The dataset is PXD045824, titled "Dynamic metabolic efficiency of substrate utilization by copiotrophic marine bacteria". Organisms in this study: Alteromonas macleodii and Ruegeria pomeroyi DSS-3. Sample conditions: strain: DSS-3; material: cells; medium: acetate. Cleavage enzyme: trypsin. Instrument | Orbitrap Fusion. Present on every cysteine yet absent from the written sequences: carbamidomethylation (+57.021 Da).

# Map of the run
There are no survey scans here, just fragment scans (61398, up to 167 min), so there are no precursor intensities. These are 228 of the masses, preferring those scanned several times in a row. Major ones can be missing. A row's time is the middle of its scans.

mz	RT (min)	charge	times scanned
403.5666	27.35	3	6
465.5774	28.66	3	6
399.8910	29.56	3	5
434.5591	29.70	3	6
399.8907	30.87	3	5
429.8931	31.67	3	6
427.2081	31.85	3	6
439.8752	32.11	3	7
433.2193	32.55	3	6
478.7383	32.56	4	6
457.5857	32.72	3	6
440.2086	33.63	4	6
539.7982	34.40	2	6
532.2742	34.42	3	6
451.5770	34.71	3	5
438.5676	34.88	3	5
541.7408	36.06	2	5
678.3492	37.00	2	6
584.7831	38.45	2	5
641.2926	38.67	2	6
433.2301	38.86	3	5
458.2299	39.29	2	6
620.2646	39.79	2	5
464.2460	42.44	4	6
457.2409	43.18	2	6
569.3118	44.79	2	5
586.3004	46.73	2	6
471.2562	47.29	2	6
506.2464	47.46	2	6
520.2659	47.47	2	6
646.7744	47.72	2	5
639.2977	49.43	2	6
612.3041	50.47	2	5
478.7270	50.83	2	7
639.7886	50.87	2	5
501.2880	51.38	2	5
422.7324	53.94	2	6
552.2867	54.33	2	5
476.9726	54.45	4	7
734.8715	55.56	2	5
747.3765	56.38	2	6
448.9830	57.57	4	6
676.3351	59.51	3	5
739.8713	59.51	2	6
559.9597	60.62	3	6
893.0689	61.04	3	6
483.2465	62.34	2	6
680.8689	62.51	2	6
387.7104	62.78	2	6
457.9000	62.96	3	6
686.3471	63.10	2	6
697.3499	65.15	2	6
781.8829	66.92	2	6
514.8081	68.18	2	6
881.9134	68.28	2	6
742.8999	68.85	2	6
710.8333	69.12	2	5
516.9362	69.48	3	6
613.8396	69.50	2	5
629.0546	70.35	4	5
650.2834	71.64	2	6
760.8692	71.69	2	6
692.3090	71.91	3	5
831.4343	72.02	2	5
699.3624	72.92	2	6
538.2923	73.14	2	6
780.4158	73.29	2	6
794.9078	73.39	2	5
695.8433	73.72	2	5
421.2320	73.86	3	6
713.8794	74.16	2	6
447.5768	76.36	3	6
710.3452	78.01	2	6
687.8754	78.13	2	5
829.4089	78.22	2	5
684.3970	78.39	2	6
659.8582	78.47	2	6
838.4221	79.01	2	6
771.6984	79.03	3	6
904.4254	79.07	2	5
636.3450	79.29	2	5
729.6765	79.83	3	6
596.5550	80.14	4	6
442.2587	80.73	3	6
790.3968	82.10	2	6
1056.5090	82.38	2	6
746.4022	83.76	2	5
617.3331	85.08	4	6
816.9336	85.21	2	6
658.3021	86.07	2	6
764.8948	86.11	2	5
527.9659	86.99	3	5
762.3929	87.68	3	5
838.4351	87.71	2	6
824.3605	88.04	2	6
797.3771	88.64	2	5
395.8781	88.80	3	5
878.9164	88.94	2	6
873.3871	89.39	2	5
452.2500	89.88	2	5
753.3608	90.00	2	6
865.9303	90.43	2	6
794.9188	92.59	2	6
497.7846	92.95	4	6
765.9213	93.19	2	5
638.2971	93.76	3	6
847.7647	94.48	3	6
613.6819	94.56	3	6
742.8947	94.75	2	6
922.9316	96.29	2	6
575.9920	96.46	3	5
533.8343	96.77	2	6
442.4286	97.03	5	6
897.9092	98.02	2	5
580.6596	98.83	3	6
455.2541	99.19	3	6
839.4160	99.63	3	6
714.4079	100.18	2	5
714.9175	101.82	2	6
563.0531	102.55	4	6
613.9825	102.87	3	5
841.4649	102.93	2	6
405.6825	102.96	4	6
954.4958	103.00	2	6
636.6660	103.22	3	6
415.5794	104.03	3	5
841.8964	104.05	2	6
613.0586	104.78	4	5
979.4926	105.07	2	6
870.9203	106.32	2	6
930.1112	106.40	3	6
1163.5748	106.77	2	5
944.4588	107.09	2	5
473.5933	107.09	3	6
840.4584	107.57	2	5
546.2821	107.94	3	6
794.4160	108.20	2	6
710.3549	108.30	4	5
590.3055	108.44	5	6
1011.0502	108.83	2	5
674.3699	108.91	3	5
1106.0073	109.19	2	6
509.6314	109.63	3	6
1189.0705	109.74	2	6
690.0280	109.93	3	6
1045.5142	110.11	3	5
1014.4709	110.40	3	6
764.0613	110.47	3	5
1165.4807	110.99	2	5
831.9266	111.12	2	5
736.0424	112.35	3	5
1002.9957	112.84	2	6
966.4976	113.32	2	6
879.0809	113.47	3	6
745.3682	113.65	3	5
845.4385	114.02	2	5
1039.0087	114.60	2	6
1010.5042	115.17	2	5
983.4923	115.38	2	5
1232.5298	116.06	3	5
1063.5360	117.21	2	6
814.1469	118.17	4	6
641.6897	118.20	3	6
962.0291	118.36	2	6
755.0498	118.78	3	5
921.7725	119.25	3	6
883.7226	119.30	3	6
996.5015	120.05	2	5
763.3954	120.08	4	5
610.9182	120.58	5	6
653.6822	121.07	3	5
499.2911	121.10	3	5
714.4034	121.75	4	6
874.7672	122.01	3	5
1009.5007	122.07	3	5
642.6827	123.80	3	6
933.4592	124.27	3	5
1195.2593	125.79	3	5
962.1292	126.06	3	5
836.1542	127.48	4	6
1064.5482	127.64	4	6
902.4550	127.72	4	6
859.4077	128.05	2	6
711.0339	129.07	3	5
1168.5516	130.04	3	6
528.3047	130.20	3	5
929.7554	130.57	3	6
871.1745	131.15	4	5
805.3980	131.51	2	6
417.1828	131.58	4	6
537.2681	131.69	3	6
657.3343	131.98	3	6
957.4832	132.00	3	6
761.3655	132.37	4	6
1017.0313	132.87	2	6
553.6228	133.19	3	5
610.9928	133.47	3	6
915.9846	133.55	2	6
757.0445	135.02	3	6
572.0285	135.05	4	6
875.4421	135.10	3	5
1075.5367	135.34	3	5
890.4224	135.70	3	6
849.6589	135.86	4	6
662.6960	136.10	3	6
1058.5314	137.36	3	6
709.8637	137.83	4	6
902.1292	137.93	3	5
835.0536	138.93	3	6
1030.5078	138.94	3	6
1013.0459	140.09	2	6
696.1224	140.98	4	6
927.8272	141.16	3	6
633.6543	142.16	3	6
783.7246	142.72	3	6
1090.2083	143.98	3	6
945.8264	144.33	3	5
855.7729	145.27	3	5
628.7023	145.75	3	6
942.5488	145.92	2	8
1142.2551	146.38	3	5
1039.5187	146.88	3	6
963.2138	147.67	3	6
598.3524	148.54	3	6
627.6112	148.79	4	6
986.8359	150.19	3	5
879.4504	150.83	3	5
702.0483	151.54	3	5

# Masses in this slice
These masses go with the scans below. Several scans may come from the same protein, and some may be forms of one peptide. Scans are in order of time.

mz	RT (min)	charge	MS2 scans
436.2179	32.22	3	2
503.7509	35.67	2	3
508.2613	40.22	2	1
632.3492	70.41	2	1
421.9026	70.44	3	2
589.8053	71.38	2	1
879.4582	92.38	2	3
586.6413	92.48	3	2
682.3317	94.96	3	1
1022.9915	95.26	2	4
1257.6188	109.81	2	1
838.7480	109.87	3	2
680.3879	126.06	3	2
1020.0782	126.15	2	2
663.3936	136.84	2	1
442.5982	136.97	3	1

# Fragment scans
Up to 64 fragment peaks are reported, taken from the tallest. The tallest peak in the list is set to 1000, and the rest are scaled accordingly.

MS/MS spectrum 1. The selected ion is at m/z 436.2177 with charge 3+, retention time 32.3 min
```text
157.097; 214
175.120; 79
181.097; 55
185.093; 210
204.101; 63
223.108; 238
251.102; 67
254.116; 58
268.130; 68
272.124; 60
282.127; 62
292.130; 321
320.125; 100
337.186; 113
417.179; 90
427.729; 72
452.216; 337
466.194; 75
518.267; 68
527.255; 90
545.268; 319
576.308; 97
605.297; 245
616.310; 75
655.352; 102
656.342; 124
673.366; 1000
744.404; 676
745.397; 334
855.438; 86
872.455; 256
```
What it could be:
1. PSSYQAPTRGDK 0.99
From: CBS domain protein (SPOA0034, Q5LLL6)
Peak assignments: 157.097 is a2, 185.093 is b2, 223.108 is internal-SY-CO, 251.102 is internal-SY, 254.116 is b3-H2O, 272.124 is b3, 292.130 is internal-YQ, 337.186 is y6++, 417.179 is b4-H2O, 427.729 is y8-H2O++, 466.194 is internal-SSYQ, 518.267 is y9++, 527.255 is internal-PTRGD, 576.308 is y5, 605.297 is y11++, 655.352 is y6-H2O, 656.342 is y6-NH3, 673.366 is y6, 744.404 is y7, 855.438 is y8-NH3, 872.455 is y8

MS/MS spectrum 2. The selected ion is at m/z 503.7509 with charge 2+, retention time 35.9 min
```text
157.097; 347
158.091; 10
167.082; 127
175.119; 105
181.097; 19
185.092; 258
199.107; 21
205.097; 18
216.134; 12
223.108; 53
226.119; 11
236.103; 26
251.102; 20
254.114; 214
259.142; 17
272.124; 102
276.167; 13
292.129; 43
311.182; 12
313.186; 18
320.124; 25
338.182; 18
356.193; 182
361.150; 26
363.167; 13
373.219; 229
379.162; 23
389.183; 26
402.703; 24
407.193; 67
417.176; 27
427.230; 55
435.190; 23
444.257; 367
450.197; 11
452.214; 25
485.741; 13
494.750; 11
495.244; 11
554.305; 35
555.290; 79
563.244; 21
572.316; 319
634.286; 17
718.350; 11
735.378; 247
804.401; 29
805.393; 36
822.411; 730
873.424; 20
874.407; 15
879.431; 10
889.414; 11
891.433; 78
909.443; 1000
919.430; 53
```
Compared with scan 1, this peptide measures about 300.14 Da lighter. Recurring here: that scan's b2 and b3. Shifted by that mass: scan 1's y5 to 276.167 (y2 here), y6 to 373.219 (y3 here), y7 to 444.257 (y4 here), y8 to 572.316 (y5 here).
What it could be:
1. PSSYQAPTR 0.99
From: CBS domain protein (SPOA0034, Q5LLL6)
Peak assignments: 157.097 is a2, 158.091 is y1-NH3, 167.082 is b2-H2O, 175.119 is y1, 181.097 is internal-PT-H2O, 185.092 is b2, 199.107 is internal-PT, 223.108 is internal-SY-CO, 251.102 is internal-SY, 254.114 is b3-H2O, 259.142 is y2-NH3, 272.124 is b3, 276.167 is y2, 292.129 is internal-YQ, 356.193 is y3-NH3, 361.150 is internal-SYQ-H2O, 363.167 is internal-YQA, 373.219 is y3, 379.162 is internal-SYQ, 402.703 is y7-H2O++, 407.193 is a4, 417.176 is b4-H2O, 427.230 is y4-NH3, 435.190 is b4, 444.257 is y4, 450.197 is internal-SYQA, 494.750 is precursor-H2O++, 554.305 is y5-H2O, 555.290 is y5-NH3, 563.244 is b5, 572.316 is y5, 634.286 is b6, 718.350 is y6-NH3, 735.378 is y6, 804.401 is y7-H2O, 822.411 is y7, 891.433 is y8-H2O, 909.443 is y8

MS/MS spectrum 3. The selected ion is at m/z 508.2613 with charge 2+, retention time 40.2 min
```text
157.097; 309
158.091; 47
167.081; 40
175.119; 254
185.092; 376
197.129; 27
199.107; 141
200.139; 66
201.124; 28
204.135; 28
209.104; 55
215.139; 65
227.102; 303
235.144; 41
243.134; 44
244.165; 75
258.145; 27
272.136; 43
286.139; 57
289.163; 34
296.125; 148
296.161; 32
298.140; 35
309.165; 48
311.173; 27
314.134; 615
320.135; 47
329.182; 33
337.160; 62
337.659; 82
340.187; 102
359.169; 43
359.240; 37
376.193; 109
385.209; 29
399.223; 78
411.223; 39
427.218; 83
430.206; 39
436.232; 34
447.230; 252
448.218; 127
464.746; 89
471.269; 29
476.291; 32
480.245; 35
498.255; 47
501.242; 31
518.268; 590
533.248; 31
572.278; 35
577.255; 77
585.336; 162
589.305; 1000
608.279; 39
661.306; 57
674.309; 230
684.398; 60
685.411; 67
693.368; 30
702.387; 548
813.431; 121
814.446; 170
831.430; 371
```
What it could be:
1. SPELAAASNR 0.99
From: Transcriptional regulator, TetR family (SPO3896, Q5LSN9)
Peak assignments: 157.097 is a2, 158.091 is y1-NH3, 167.081 is b2-H2O, 175.119 is y1, 185.092 is b2, 199.107 is internal-PE-CO, 215.139 is internal-EL-CO, 227.102 is internal-PE, 243.134 is internal-EL, 272.136 is y2-NH3, 286.139 is a3, 289.163 is y2, 296.125 is b3-H2O, 314.134 is b3, 340.187 is internal-PEL, 359.169 is y3-NH3, 376.193 is y3, 385.209 is internal-ELAA, 399.223 is a4, 411.223 is internal-PELA, 427.218 is b4, 430.206 is y4-NH3, 447.230 is y4, 464.746 is y9++, 480.245 is b5-H2O, 498.255 is b5, 501.242 is y5-NH3, 518.268 is y5, 572.278 is y6-NH3, 589.305 is y6, 702.387 is y7, 831.430 is y8
Another precursor seems to contribute: AKEVPEAIR, charge 2, m/z 506.79; its peaks: 200.139 is b2, 329.182 is b3, 359.240 is y3, 585.336 is y5, 684.398 is y6

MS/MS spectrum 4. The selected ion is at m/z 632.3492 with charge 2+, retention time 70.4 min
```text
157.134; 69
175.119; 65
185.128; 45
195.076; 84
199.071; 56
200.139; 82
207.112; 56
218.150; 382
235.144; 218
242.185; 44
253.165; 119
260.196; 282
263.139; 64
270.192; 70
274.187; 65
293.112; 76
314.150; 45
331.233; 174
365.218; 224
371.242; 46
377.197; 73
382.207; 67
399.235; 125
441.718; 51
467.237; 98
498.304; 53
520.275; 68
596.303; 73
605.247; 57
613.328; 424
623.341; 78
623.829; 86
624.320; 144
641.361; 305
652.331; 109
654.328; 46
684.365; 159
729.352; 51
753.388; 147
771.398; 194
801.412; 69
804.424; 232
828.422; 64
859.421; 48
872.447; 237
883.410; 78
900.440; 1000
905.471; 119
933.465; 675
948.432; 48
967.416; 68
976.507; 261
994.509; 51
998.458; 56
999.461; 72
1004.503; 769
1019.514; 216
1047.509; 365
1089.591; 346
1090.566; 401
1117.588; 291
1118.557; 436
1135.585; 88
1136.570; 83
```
What it could be:
1. LRELEYEALK 0.99
From: CBS domain protein (SPOA0034, Q5LLL6)
Peak assignments: 242.185 is y2-H2O, 253.165 is b2-NH3, 260.196 is y2, 270.192 is b2, 331.233 is y3, 371.242 is a3, 382.207 is b3-NH3, 399.235 is b3, 467.237 is b7++, 623.341 is y5, 641.361 is b5, 804.424 is b6, 905.471 is a7, 933.465 is b7, 976.507 is a8, 994.509 is y8, 1004.503 is b8, 1089.591 is a9, 1117.588 is b9
Another precursor seems to contribute: RLEVDASEFAK, charge 2, m/z 632.83; its peaks: 218.150 is y2, 365.218 is y3, 498.304 is b4, 613.328 is b5, 652.331 is y6, 684.365 is b6, 771.398 is b7, 900.440 is b8, 1047.509 is b9

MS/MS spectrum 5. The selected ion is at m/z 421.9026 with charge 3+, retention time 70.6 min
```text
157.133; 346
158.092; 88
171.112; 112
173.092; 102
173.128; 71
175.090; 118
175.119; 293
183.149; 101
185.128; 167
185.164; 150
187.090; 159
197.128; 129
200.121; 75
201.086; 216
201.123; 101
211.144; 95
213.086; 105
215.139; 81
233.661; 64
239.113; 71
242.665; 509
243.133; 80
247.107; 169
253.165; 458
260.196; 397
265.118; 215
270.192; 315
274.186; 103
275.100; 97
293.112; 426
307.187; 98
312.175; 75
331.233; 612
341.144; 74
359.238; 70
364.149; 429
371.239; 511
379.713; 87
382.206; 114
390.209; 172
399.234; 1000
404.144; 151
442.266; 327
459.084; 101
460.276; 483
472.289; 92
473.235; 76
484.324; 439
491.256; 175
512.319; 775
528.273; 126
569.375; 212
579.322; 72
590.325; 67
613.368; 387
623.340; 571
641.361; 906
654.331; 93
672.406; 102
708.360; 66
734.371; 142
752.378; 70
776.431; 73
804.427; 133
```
The same neutral mass as scan 4, in a different charge state and at about the same time. The peaks in common include that scan's b2, b3, b5, b6, y2, y3 and y5.
What it could be:
1. LRELEYEALK 0.99
From: CBS domain protein (SPOA0034, Q5LLL6)
Peak assignments: 157.133 is internal-AL-CO, 173.092 is internal-EA-CO, 185.128 is internal-AL, 200.121 is b3++, 201.086 is internal-EA, 215.139 is internal-EL-CO, 243.133 is internal-EL, 253.165 is b2-NH3, 260.196 is y2, 265.118 is internal-EY-CO, 270.192 is b2, 275.100 is internal-EY-H2O, 293.112 is internal-EY, 312.175 is y5++, 331.233 is y3, 364.149 is internal-YEA, 371.239 is a3, 382.206 is b3-NH3, 399.234 is b3, 442.266 is y4-H2O, 460.276 is y4, 484.324 is a4, 512.319 is b4, 528.273 is internal-RELE, 613.368 is a5, 623.340 is y5, 641.361 is b5, 734.371 is y6-H2O, 752.378 is y6, 776.431 is a6, 804.427 is b6

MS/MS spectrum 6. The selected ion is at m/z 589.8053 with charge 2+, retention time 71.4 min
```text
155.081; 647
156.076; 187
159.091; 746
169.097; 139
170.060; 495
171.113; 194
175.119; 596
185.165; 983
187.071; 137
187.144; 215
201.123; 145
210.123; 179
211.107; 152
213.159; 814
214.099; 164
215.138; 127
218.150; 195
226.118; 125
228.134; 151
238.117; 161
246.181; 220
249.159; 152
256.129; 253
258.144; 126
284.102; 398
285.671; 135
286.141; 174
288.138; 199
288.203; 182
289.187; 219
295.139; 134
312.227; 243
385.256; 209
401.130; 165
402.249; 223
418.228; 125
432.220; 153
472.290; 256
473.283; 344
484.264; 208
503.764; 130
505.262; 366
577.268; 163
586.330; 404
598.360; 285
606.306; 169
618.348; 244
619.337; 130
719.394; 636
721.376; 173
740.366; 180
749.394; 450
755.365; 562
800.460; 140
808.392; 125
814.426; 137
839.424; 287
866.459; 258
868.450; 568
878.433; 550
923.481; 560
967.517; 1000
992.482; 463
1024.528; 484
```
What it could be:
1. GPTGFTLSEAAK 0.99
From: Transcriptional regulator, TetR family (SPO3896, Q5LSN9)
Peak assignments: 155.081 is b2, 201.123 is y2-NH3, 218.150 is y2, 228.134 is a3, 238.117 is b3-H2O, 256.129 is b3, 289.187 is y3, 295.139 is b4-H2O, 418.228 is y4, 503.764 is y10-H2O++, 505.262 is y5, 618.348 is y6, 719.394 is y7, 866.459 is y8, 923.481 is y9, 1024.528 is y10
Another precursor seems to contribute: WNEYNSPLR, charge 2, m/z 589.78; its peaks: 175.119 is y1, 288.203 is y2, 385.256 is y3, 472.290 is y4, 586.330 is y5, 749.394 is y6, 878.433 is y7, 992.482 is y8

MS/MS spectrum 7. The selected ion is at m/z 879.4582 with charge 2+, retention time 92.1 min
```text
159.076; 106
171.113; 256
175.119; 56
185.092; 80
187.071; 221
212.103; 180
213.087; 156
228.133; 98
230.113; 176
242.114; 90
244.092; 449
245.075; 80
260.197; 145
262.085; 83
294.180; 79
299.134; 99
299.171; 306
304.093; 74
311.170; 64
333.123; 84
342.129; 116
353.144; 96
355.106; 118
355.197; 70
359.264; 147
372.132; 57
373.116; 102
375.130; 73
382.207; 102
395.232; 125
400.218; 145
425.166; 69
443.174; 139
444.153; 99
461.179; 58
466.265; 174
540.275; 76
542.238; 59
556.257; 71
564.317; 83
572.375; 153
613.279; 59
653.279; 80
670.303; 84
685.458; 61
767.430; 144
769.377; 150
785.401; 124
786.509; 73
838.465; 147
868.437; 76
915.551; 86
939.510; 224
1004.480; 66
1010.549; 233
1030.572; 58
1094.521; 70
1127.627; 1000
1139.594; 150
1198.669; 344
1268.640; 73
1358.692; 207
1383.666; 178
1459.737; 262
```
What it could be:
1. AVQTCAPDETLNVVLK 0.99
From: CBS domain protein (SPOA0034, Q5LLL6)
Peak assignments: 171.113 is b2, 185.092 is internal-PD-CO, 212.103 is internal-QT-H2O, 213.087 is internal-PD, 228.133 is internal-VQ, 230.113 is internal-QT, 245.075 is internal-DE, 260.197 is y2, 262.085 is internal-TC, 299.171 is b3, 333.123 is internal-TCA, 342.129 is internal-PDE, 359.264 is y3, 382.207 is b4-H2O, 400.218 is b4, 443.174 is internal-PDET, 444.153 is internal-CAPD, 461.179 is internal-QTCA, 542.238 is b5-H2O, 556.257 is internal-PDETL, 564.317 is y10++, 572.375 is y5, 613.279 is b6-H2O, 670.303 is internal-PDETLN, 685.458 is y6, 785.401 is y14-H2O++, 786.509 is y7, 915.551 is y8, 1030.572 is y9, 1127.627 is y10, 1198.669 is y11, 1358.692 is y12, 1459.737 is y13
Another precursor seems to contribute: DAGMDEEATASTIATFK, charge 2, m/z 879.40; its peaks: 187.071 is b2, 244.092 is b3, 294.180 is y2, 375.130 is b4, 466.265 is y4, 767.430 is y7, 838.465 is y8, 939.510 is y9, 1010.549 is y10, 1139.594 is y11, 1268.640 is y12, 1383.666 is y13

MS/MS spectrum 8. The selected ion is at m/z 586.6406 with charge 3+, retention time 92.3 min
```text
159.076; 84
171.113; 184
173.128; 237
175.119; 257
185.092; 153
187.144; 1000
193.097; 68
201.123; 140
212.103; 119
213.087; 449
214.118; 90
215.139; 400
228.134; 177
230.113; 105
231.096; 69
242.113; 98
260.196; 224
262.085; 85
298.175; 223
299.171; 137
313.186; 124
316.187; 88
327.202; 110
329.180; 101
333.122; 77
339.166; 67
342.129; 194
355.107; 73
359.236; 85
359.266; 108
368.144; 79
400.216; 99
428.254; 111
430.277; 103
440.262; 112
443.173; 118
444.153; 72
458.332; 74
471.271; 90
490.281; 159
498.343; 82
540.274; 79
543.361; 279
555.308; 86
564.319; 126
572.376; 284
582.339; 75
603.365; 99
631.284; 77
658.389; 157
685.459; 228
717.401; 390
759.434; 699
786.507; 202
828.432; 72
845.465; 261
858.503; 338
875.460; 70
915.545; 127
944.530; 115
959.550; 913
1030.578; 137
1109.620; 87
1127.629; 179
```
Same neutral mass as scan 7, in a different charge state and at about the same time. Shared peaks include that scan's y3, y5, y6, y7, y8, y9, y10 and y10++.
What it could be:
1. AVQTCAPDETLNVVLK 0.99
From: CBS domain protein (SPOA0034, Q5LLL6)
Peak assignments: 171.113 is b2, 260.196 is y2, 299.171 is b3, 313.186 is internal-NVV, 327.202 is internal-LNV, 329.180 is internal-VQT, 333.122 is internal-TCA, 342.129 is internal-PDE, 359.266 is y3, 400.216 is b4, 444.153 is internal-CAPD, 458.332 is y4, 555.308 is y10-H2O++, 564.319 is y10++, 572.376 is y5, 631.284 is b6, 685.459 is y6, 786.507 is y7, 915.545 is y8, 1030.578 is y9, 1109.620 is y10-H2O, 1127.629 is y10

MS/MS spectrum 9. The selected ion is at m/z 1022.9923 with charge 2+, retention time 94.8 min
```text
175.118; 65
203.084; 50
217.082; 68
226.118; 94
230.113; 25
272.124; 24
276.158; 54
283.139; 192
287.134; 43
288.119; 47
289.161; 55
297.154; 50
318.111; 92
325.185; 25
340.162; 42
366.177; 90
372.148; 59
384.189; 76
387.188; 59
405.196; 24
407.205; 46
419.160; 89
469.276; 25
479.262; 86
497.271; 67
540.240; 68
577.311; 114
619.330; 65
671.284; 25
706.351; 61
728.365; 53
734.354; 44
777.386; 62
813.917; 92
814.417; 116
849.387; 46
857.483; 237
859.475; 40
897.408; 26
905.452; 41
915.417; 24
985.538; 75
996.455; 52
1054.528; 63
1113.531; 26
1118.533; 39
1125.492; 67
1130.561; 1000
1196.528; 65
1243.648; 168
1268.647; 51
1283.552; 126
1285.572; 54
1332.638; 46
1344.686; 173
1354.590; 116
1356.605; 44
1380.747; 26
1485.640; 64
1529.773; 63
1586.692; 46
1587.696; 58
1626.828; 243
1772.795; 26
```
What it could be:
1. MADTPGQTLPQQAEGLMTR 0.99
From: CBS domain protein (SPOA0034, Q5LLL6)
Peak assignments: 175.118 is y1, 203.084 is b2, 217.082 is internal-DT, 226.118 is internal-PQ, 230.113 is internal-QT, 283.139 is internal-PGQ, 287.134 is internal-GQT, 288.119 is internal-ADT, 318.111 is b3, 384.189 is internal-TPGQ, 407.205 is y3, 419.160 is b4, 497.271 is internal-PGQTL, 577.311 is y5, 706.351 is y6, 728.365 is y13-NH3++, 777.386 is y7, 813.917 is y15++, 814.417 is y15++ iso1, 897.408 is b9-H2O, 905.452 is y8, 915.417 is b9, 1113.531 is y10-NH3, 1130.561 is y10, 1243.648 is y11, 1344.686 is y12, 1529.773 is y14, 1626.828 is y15
Another precursor seems to contribute: DGVGGATMASAEFDDTIEEK, charge 2, m/z 1021.95; its peaks: 272.124 is b3, 405.196 is y3, 619.330 is y5, 734.354 is y6, 996.455 is y8, 1125.492 is y9, 1196.528 is y10, 1283.552 is y11, 1354.590 is y12, 1485.640 is y13, 1586.692 is y14

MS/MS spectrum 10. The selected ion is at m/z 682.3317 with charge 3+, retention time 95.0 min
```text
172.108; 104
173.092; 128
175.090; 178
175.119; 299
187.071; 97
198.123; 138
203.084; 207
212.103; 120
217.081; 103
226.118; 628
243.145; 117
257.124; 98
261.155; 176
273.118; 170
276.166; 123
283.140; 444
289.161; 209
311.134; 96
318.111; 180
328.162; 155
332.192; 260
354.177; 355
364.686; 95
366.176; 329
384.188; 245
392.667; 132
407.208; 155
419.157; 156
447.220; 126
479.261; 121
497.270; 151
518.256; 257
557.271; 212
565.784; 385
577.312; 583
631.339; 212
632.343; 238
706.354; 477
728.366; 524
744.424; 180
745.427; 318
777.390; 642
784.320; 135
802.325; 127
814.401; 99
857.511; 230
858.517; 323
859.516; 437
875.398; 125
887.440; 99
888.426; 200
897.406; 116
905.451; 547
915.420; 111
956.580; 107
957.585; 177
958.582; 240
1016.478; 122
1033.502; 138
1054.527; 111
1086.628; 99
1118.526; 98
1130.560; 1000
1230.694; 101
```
The same neutral mass as scan 9, at another charge and at about the same time. Recurring here: scan 9's b9, y1, y3, y5, y6, y7, y8 and y10.
What it could be:
1. MADTPGQTLPQQAEGLMTR 0.99
From: CBS domain protein (SPOA0034, Q5LLL6)
Peak assignments: 175.090 is a2, 175.119 is y1, 187.071 is internal-AD, 198.123 is internal-PQ-CO, 203.084 is b2, 217.081 is internal-DT, 226.118 is internal-PQ, 257.124 is internal-QQ, 276.166 is y2, 283.140 is internal-PGQ, 289.161 is y5++, 318.111 is b3, 328.162 is internal-QQA, 354.177 is internal-PQQ, 384.188 is internal-TPGQ, 407.208 is y3, 419.157 is b4, 497.270 is internal-PGQTL, 557.271 is y10-NH3++, 565.784 is y10++, 577.312 is y5, 706.354 is y6, 728.366 is y13-NH3++, 777.390 is y7, 887.440 is y8-H2O, 888.426 is y8-NH3, 897.406 is b9-H2O, 905.451 is y8, 915.420 is b9, 1016.478 is y9-NH3, 1033.502 is y9, 1130.560 is y10

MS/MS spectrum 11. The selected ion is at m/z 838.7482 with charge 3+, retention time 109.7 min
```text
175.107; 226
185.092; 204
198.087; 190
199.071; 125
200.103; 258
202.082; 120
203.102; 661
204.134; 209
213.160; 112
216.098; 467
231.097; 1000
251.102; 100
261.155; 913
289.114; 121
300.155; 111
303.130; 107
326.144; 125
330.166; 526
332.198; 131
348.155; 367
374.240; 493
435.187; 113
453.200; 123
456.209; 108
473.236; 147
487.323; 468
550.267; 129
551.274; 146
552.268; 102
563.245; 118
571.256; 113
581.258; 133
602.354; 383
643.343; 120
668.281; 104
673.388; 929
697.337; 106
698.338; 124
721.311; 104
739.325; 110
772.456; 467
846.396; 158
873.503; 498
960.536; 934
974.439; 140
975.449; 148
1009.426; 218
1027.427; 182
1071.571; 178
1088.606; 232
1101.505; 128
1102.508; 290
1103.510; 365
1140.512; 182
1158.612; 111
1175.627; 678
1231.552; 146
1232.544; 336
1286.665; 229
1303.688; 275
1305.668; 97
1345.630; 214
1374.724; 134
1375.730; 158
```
What it could be:
1. TTYSQSASSNLAQSQSTVADLLGGK 0.99
From: CBS domain protein (SPOA0034, Q5LLL6)
Peak assignments: 175.107 is a2, 185.092 is b2-H2O, 198.087 is internal-SQ-H2O, 200.103 is internal-AQ, 202.082 is internal-SN, 203.102 is b2, 204.134 is y2, 216.098 is internal-SQ, 251.102 is internal-YS, 261.155 is y3, 289.114 is internal-SSN, 300.155 is internal-ADL, 303.130 is internal-SQS, 348.155 is b3-H2O, 374.240 is y4, 435.187 is b4-H2O, 453.200 is b4, 487.323 is y5, 563.245 is b5-H2O, 581.258 is b5, 602.354 is y6, 643.343 is y13-H2O++, 673.388 is y7, 721.311 is b7-H2O, 739.325 is b7, 772.456 is y8, 873.503 is y9, 960.536 is y10, 1009.426 is b10-H2O, 1027.427 is b10, 1071.571 is y11-NH3, 1140.512 is b11, 1175.627 is y12, 1286.665 is y13-NH3, 1303.688 is y13, 1374.724 is y14, 1375.730 is y14 iso1

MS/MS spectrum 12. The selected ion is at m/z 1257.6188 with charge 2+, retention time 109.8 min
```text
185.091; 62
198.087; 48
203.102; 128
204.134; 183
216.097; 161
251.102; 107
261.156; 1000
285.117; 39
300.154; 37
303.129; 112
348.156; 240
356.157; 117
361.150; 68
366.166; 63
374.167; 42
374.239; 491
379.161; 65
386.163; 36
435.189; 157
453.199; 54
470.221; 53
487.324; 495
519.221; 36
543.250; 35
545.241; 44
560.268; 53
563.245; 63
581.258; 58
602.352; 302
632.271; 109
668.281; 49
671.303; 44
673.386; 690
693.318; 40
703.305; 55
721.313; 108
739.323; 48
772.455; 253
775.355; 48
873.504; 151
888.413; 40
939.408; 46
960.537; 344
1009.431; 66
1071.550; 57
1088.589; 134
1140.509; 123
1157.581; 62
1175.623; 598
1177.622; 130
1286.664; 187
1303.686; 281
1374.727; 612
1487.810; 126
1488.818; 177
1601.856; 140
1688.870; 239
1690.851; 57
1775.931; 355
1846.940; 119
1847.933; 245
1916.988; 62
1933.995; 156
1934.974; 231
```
The same neutral mass as scan 11, at another charge and at about the same time. The peaks in common include that scan's y6, y7, y8, y9, y10, y12, y13 and y14.
What it could be:
1. TTYSQSASSNLAQSQSTVADLLGGK 0.99
From: CBS domain protein (SPOA0034, Q5LLL6)
Peak assignments: 185.091 is b2-H2O, 198.087 is internal-SQ-H2O, 203.102 is b2, 204.134 is y2, 216.097 is internal-SQ, 251.102 is internal-YS, 261.156 is y3, 285.117 is internal-SQS-H2O, 300.154 is internal-ADL, 303.129 is internal-SQS, 348.156 is b3-H2O, 361.150 is internal-YSQ-H2O, 366.166 is b3, 374.167 is internal-SQSA, 374.239 is y4, 379.161 is internal-YSQ, 435.189 is b4-H2O, 453.199 is b4, 487.324 is y5, 563.245 is b5-H2O, 581.258 is b5, 602.352 is y6, 668.281 is b6, 673.386 is y7, 721.313 is b7-H2O, 739.323 is b7, 772.455 is y8, 873.504 is y9, 960.537 is y10, 1009.431 is b10-H2O, 1088.589 is y11, 1140.509 is b11, 1175.623 is y12, 1286.664 is y13-NH3, 1303.686 is y13, 1374.727 is y14, 1487.810 is y15, 1488.818 is y15 iso1, 1601.856 is y16, 1688.870 is y17, 1775.931 is y18, 1846.940 is y19, 1847.933 is y19 iso1, 1933.995 is y20

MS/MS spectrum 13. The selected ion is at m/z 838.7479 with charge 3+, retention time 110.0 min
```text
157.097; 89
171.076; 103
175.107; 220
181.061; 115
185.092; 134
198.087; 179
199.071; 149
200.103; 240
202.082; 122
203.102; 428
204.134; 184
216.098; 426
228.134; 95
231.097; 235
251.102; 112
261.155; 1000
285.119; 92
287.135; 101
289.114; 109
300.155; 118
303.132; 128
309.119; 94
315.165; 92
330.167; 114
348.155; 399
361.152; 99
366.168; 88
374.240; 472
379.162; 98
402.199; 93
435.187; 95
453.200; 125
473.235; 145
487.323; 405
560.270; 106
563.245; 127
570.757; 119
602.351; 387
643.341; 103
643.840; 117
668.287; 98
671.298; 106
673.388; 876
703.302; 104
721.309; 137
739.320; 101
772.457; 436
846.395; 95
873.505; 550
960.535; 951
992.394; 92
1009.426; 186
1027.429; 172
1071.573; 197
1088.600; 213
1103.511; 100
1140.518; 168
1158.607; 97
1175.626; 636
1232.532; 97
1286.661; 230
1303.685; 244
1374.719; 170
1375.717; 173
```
Same precursor as scan 11 and at about the same time. The peaks in common include scan 11's y6, y7, y8, y9, y10, y12, y13 and y14.
What it could be:
1. TTYSQSASSNLAQSQSTVADLLGGK 0.99
From: CBS domain protein (SPOA0034, Q5LLL6)
Peak assignments: 175.107 is a2, 185.092 is b2-H2O, 198.087 is internal-SQ-H2O, 200.103 is internal-AQ, 202.082 is internal-SN, 203.102 is b2, 204.134 is y2, 216.098 is internal-SQ, 228.134 is internal-NL, 251.102 is internal-YS, 261.155 is y3, 285.119 is internal-SQS-H2O, 287.135 is internal-QSA, 289.114 is internal-SSN, 300.155 is internal-ADL, 303.132 is internal-SQS, 315.165 is internal-SNL, 348.155 is b3-H2O, 361.152 is internal-YSQ-H2O, 366.168 is b3, 374.240 is y4, 379.162 is internal-YSQ, 402.199 is internal-SSNL, 435.187 is b4-H2O, 453.200 is b4, 487.323 is y5, 563.245 is b5-H2O, 602.351 is y6, 643.341 is y13-H2O++, 643.840 is y13-H2O++ iso1, 668.287 is b6, 673.388 is y7, 721.309 is b7-H2O, 739.320 is b7, 772.457 is y8, 873.505 is y9, 960.535 is y10, 1009.426 is b10-H2O, 1027.429 is b10, 1071.573 is y11-NH3, 1088.600 is y11, 1140.518 is b11, 1158.607 is y12-NH3, 1175.626 is y12, 1286.661 is y13-NH3, 1303.685 is y13, 1374.719 is y14, 1375.717 is y14 iso1

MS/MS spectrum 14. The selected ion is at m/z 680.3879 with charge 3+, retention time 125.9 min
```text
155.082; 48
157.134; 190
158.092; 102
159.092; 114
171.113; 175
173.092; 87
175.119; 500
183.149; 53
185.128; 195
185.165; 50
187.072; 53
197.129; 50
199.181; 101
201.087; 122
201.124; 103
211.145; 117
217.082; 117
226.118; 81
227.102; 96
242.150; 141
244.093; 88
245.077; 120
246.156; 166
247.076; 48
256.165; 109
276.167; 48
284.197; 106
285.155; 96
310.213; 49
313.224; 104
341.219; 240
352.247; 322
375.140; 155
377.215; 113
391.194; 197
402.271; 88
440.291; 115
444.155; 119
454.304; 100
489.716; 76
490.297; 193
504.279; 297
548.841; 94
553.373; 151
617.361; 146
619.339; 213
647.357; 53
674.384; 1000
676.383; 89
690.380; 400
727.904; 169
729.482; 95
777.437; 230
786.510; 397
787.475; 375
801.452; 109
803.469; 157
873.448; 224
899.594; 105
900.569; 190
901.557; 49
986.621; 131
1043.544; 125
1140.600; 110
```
What it could be:
1. IGAVLVTDQNGALLGILSER 0.99
From: CBS domain protein (SPOA0034, Q5LLL6)
Peak assignments: 158.092 is y1-NH3, 171.113 is b2, 175.119 is y1, 242.150 is b3, 284.197 is internal-AVL, 313.224 is a4, 341.219 is b4, 391.194 is y3, 454.304 is b5, 504.279 is y4, 553.373 is b6, 617.361 is y5, 674.384 is y6, 787.475 is y7

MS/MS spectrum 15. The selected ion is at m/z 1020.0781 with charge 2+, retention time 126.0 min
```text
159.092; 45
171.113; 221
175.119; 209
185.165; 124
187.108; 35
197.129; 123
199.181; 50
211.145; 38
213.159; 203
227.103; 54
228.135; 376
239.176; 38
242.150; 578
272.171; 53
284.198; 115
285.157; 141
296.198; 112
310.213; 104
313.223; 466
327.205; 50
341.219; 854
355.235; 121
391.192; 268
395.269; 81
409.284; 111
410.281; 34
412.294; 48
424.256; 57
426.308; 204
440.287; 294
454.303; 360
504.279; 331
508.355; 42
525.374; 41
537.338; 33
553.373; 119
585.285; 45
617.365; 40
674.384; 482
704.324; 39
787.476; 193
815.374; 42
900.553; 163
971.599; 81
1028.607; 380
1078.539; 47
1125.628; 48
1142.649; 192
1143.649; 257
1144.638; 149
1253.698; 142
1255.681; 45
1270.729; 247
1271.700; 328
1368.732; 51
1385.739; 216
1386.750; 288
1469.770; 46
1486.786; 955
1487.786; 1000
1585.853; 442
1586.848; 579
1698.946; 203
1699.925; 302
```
Same neutral mass as scan 14, at another charge and at about the same time. The peaks in common include that scan's b5, b6, y1, y3, y4, y5, y6 and y7.
What it could be:
1. IGAVLVTDQNGALLGILSER 0.99
From: CBS domain protein (SPOA0034, Q5LLL6)
Peak assignments: 171.113 is b2, 175.119 is y1, 185.165 is internal-VL-CO, 213.159 is internal-VL, 228.135 is internal-GAV, 242.150 is b3, 284.198 is internal-AVL, 313.223 is a4, 341.219 is b4, 355.235 is internal-GALL, 391.192 is y3, 426.308 is a5, 454.303 is b5, 504.279 is y4, 525.374 is a6, 553.373 is b6, 617.365 is y5, 674.384 is y6, 787.476 is y7, 900.553 is y8, 971.599 is y9, 1028.607 is y10, 1125.628 is y11-NH3, 1142.649 is y11, 1143.649 is y11 iso1, 1253.698 is y12-NH3, 1270.729 is y12, 1385.739 is y13, 1386.750 is y13 iso1, 1469.770 is y14-NH3, 1486.786 is y14, 1487.786 is y14 iso1, 1585.853 is y15, 1586.848 is y15 iso1, 1698.946 is y16

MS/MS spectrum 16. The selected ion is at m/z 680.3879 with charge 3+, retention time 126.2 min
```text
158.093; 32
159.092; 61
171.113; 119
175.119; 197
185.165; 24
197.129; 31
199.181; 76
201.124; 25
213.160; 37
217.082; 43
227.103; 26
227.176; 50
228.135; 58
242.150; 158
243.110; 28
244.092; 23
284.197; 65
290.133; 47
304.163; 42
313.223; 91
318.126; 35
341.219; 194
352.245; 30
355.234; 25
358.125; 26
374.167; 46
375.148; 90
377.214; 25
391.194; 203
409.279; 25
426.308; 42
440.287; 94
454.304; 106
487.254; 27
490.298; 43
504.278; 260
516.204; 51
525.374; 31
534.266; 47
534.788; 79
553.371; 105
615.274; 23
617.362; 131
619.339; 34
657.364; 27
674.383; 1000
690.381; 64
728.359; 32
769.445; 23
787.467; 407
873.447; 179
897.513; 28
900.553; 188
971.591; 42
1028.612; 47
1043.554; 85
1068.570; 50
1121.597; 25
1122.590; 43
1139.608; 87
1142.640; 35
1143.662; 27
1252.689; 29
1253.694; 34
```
Same precursor as scan 14 and at about the same time. The peaks in common include that scan's b5, b6, y1, y3, y4, y5, y6 and y7.
What it could be:
1. IGAVLVTDQNGALLGILSER 0.99
From: CBS domain protein (SPOA0034, Q5LLL6)
Peak assignments: 158.093 is y1-NH3, 171.113 is b2, 175.119 is y1, 185.165 is internal-VL-CO, 199.181 is internal-LL-CO, 201.124 is internal-VT, 213.160 is internal-VL, 217.082 is internal-TD, 227.176 is internal-LL, 228.135 is internal-GAV, 242.150 is b3, 243.110 is internal-QN, 244.092 is internal-DQ, 284.197 is internal-AVL, 304.163 is y2, 313.223 is a4, 341.219 is b4, 355.234 is internal-GALL, 374.167 is y3-NH3, 391.194 is y3, 426.308 is a5, 454.304 is b5, 487.254 is y4-NH3, 504.278 is y4, 525.374 is a6, 553.371 is b6, 617.362 is y5, 674.383 is y6, 769.445 is b8, 787.467 is y7, 897.513 is b9, 900.553 is y8, 971.591 is y9, 1028.612 is y10, 1068.570 is b11, 1121.597 is b12-H2O, 1122.590 is b12-NH3, 1139.608 is b12, 1252.689 is b13, 1253.694 is y12-NH3

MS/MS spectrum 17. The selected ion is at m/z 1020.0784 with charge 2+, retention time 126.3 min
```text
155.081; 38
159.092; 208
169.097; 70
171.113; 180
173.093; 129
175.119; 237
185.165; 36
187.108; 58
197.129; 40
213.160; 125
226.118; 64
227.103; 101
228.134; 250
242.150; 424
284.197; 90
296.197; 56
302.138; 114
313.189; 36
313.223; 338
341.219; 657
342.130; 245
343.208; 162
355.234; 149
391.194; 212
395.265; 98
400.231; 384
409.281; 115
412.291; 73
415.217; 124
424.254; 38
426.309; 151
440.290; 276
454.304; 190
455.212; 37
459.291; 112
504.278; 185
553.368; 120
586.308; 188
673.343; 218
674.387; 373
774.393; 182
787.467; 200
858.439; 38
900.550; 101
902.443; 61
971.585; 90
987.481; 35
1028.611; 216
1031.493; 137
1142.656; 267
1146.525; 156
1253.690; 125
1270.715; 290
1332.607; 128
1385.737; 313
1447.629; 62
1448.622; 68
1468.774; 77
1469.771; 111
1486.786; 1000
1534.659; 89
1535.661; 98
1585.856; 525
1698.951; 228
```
Same neutral mass as scan 14, in a different charge state and at about the same time. Shared peaks include scan 14's b4, b5, b6, y1, y3, y4, y6 and y7.
What it could be:
1. IGAVLVTDQNGALLGILSER 0.99
From: CBS domain protein (SPOA0034, Q5LLL6)
Peak assignments: 171.113 is b2, 175.119 is y1, 185.165 is internal-VL-CO, 213.160 is internal-VL, 228.134 is internal-GAV, 242.150 is b3, 284.197 is internal-AVL, 313.223 is a4, 341.219 is b4, 355.234 is internal-GALL, 391.194 is y3, 426.309 is a5, 454.304 is b5, 504.278 is y4, 553.368 is b6, 674.387 is y6, 787.467 is y7, 900.550 is y8, 971.585 is y9, 1028.611 is y10, 1142.656 is y11, 1253.690 is y12-NH3, 1270.715 is y12, 1385.737 is y13, 1468.774 is y14-H2O, 1469.771 is y14-NH3, 1486.786 is y14, 1585.856 is y15, 1698.951 is y16

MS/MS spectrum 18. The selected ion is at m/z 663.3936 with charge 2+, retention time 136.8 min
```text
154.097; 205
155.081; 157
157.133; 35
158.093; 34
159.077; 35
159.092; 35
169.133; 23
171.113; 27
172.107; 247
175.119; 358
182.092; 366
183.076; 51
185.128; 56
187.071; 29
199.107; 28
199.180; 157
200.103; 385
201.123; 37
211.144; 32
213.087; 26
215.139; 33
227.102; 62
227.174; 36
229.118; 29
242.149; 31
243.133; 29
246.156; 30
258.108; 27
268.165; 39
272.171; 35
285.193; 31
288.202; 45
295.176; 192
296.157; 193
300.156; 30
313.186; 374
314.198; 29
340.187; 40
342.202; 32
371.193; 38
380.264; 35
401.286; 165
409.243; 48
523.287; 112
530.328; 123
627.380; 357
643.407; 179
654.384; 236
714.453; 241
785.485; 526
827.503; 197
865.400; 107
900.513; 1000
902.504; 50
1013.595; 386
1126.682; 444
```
What it could be:
1. QALIDAALELIR 0.99
From: Transcriptional regulator, TetR family (SPO3896, Q5LSN9)
Peak assignments: 157.133 is internal-AL-CO, 158.093 is y1-NH3, 159.077 is internal-DA-CO, 172.107 is a2, 175.119 is y1, 182.092 is b2-H2O, 183.076 is b2-NH3, 185.128 is internal-AL, 187.071 is internal-DA, 199.180 is internal-LI-CO, 200.103 is b2, 201.123 is internal-ID-CO, 215.139 is internal-LE-CO, 227.174 is internal-LI, 229.118 is internal-ID, 243.133 is internal-LE, 258.108 is internal-DAA, 285.193 is a3, 288.202 is y2, 295.176 is b3-H2O, 296.157 is b3-NH3, 300.156 is internal-IDA, 313.186 is b3, 342.202 is internal-LID, 371.193 is internal-IDAA, 401.286 is y3, 409.243 is b4-NH3, 523.287 is b5-H2O, 530.328 is y4, 643.407 is y5, 654.384 is precursor-H2O++, 714.453 is y6, 785.485 is y7, 900.513 is y8, 1013.595 is y9, 1126.682 is y10

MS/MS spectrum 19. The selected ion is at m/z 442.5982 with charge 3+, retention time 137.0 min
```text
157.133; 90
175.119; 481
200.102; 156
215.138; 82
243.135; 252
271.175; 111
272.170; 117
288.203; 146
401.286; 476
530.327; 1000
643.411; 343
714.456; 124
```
Same neutral mass as scan 18, in a different charge state and at about the same time. Recurring here: that scan's b2, y1, y2, y3, y4, y5 and y6.
What it could be:
1. QALIDAALELIR 0.99
From: Transcriptional regulator, TetR family (SPO3896, Q5LSN9)
Peak assignments: 175.119 is y1, 200.102 is b2, 215.138 is internal-LE-CO, 243.135 is internal-LE, 271.175 is y2-NH3, 288.203 is y2, 401.286 is y3, 530.327 is y4, 643.411 is y5, 714.456 is y6

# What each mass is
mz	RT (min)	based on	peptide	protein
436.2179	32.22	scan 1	PSSYQAPTRGDK	CBS domain protein (Q5LLL6)
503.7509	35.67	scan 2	PSSYQAPTR	CBS domain protein (Q5LLL6)
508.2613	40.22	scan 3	SPELAAASNR	Transcriptional regulator, TetR family (Q5LSN9)
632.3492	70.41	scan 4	LRELEYEALK	CBS domain protein (Q5LLL6)
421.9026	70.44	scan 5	LRELEYEALK	CBS domain protein (Q5LLL6)
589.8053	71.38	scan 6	GPTGFTLSEAAK	Transcriptional regulator, TetR family (Q5LSN9)
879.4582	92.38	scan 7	AVQTCAPDETLNVVLK	CBS domain protein (Q5LLL6)
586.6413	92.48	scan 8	AVQTCAPDETLNVVLK	CBS domain protein (Q5LLL6)
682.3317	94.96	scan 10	MADTPGQTLPQQAEGLMTR	CBS domain protein (Q5LLL6)
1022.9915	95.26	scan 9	MADTPGQTLPQQAEGLMTR	CBS domain protein (Q5LLL6)
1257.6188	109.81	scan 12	TTYSQSASSNLAQSQSTVADLLGGK	CBS domain protein (Q5LLL6)
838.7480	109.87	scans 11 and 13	TTYSQSASSNLAQSQSTVADLLGGK	CBS domain protein (Q5LLL6)
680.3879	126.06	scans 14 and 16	IGAVLVTDQNGALLGILSER	CBS domain protein (Q5LLL6)
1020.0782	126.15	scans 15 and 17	IGAVLVTDQNGALLGILSER	CBS domain protein (Q5LLL6)
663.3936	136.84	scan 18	QALIDAALELIR	Transcriptional regulator, TetR family (Q5LSN9)
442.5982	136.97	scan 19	QALIDAALELIR	Transcriptional regulator, TetR family (Q5LSN9)

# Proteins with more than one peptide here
- Scans 1, 2, 4, 5, 7, 8, 9, 10, 11, 12, 13, 14, 15, 16 and 17: 7 peptides of CBS domain protein (SPOA0034, Q5LLL6). These scans cover residues 3-14, 18-42, 67-86, 92-126 and 158-167 of its 174 residues.
- Scans 3, 6, 18 and 19: 3 peptides of Transcriptional regulator, TetR family (SPO3896, Q5LSN9). These scans cover residues 13-24, 27-38 and 119-128 of its 203 residues.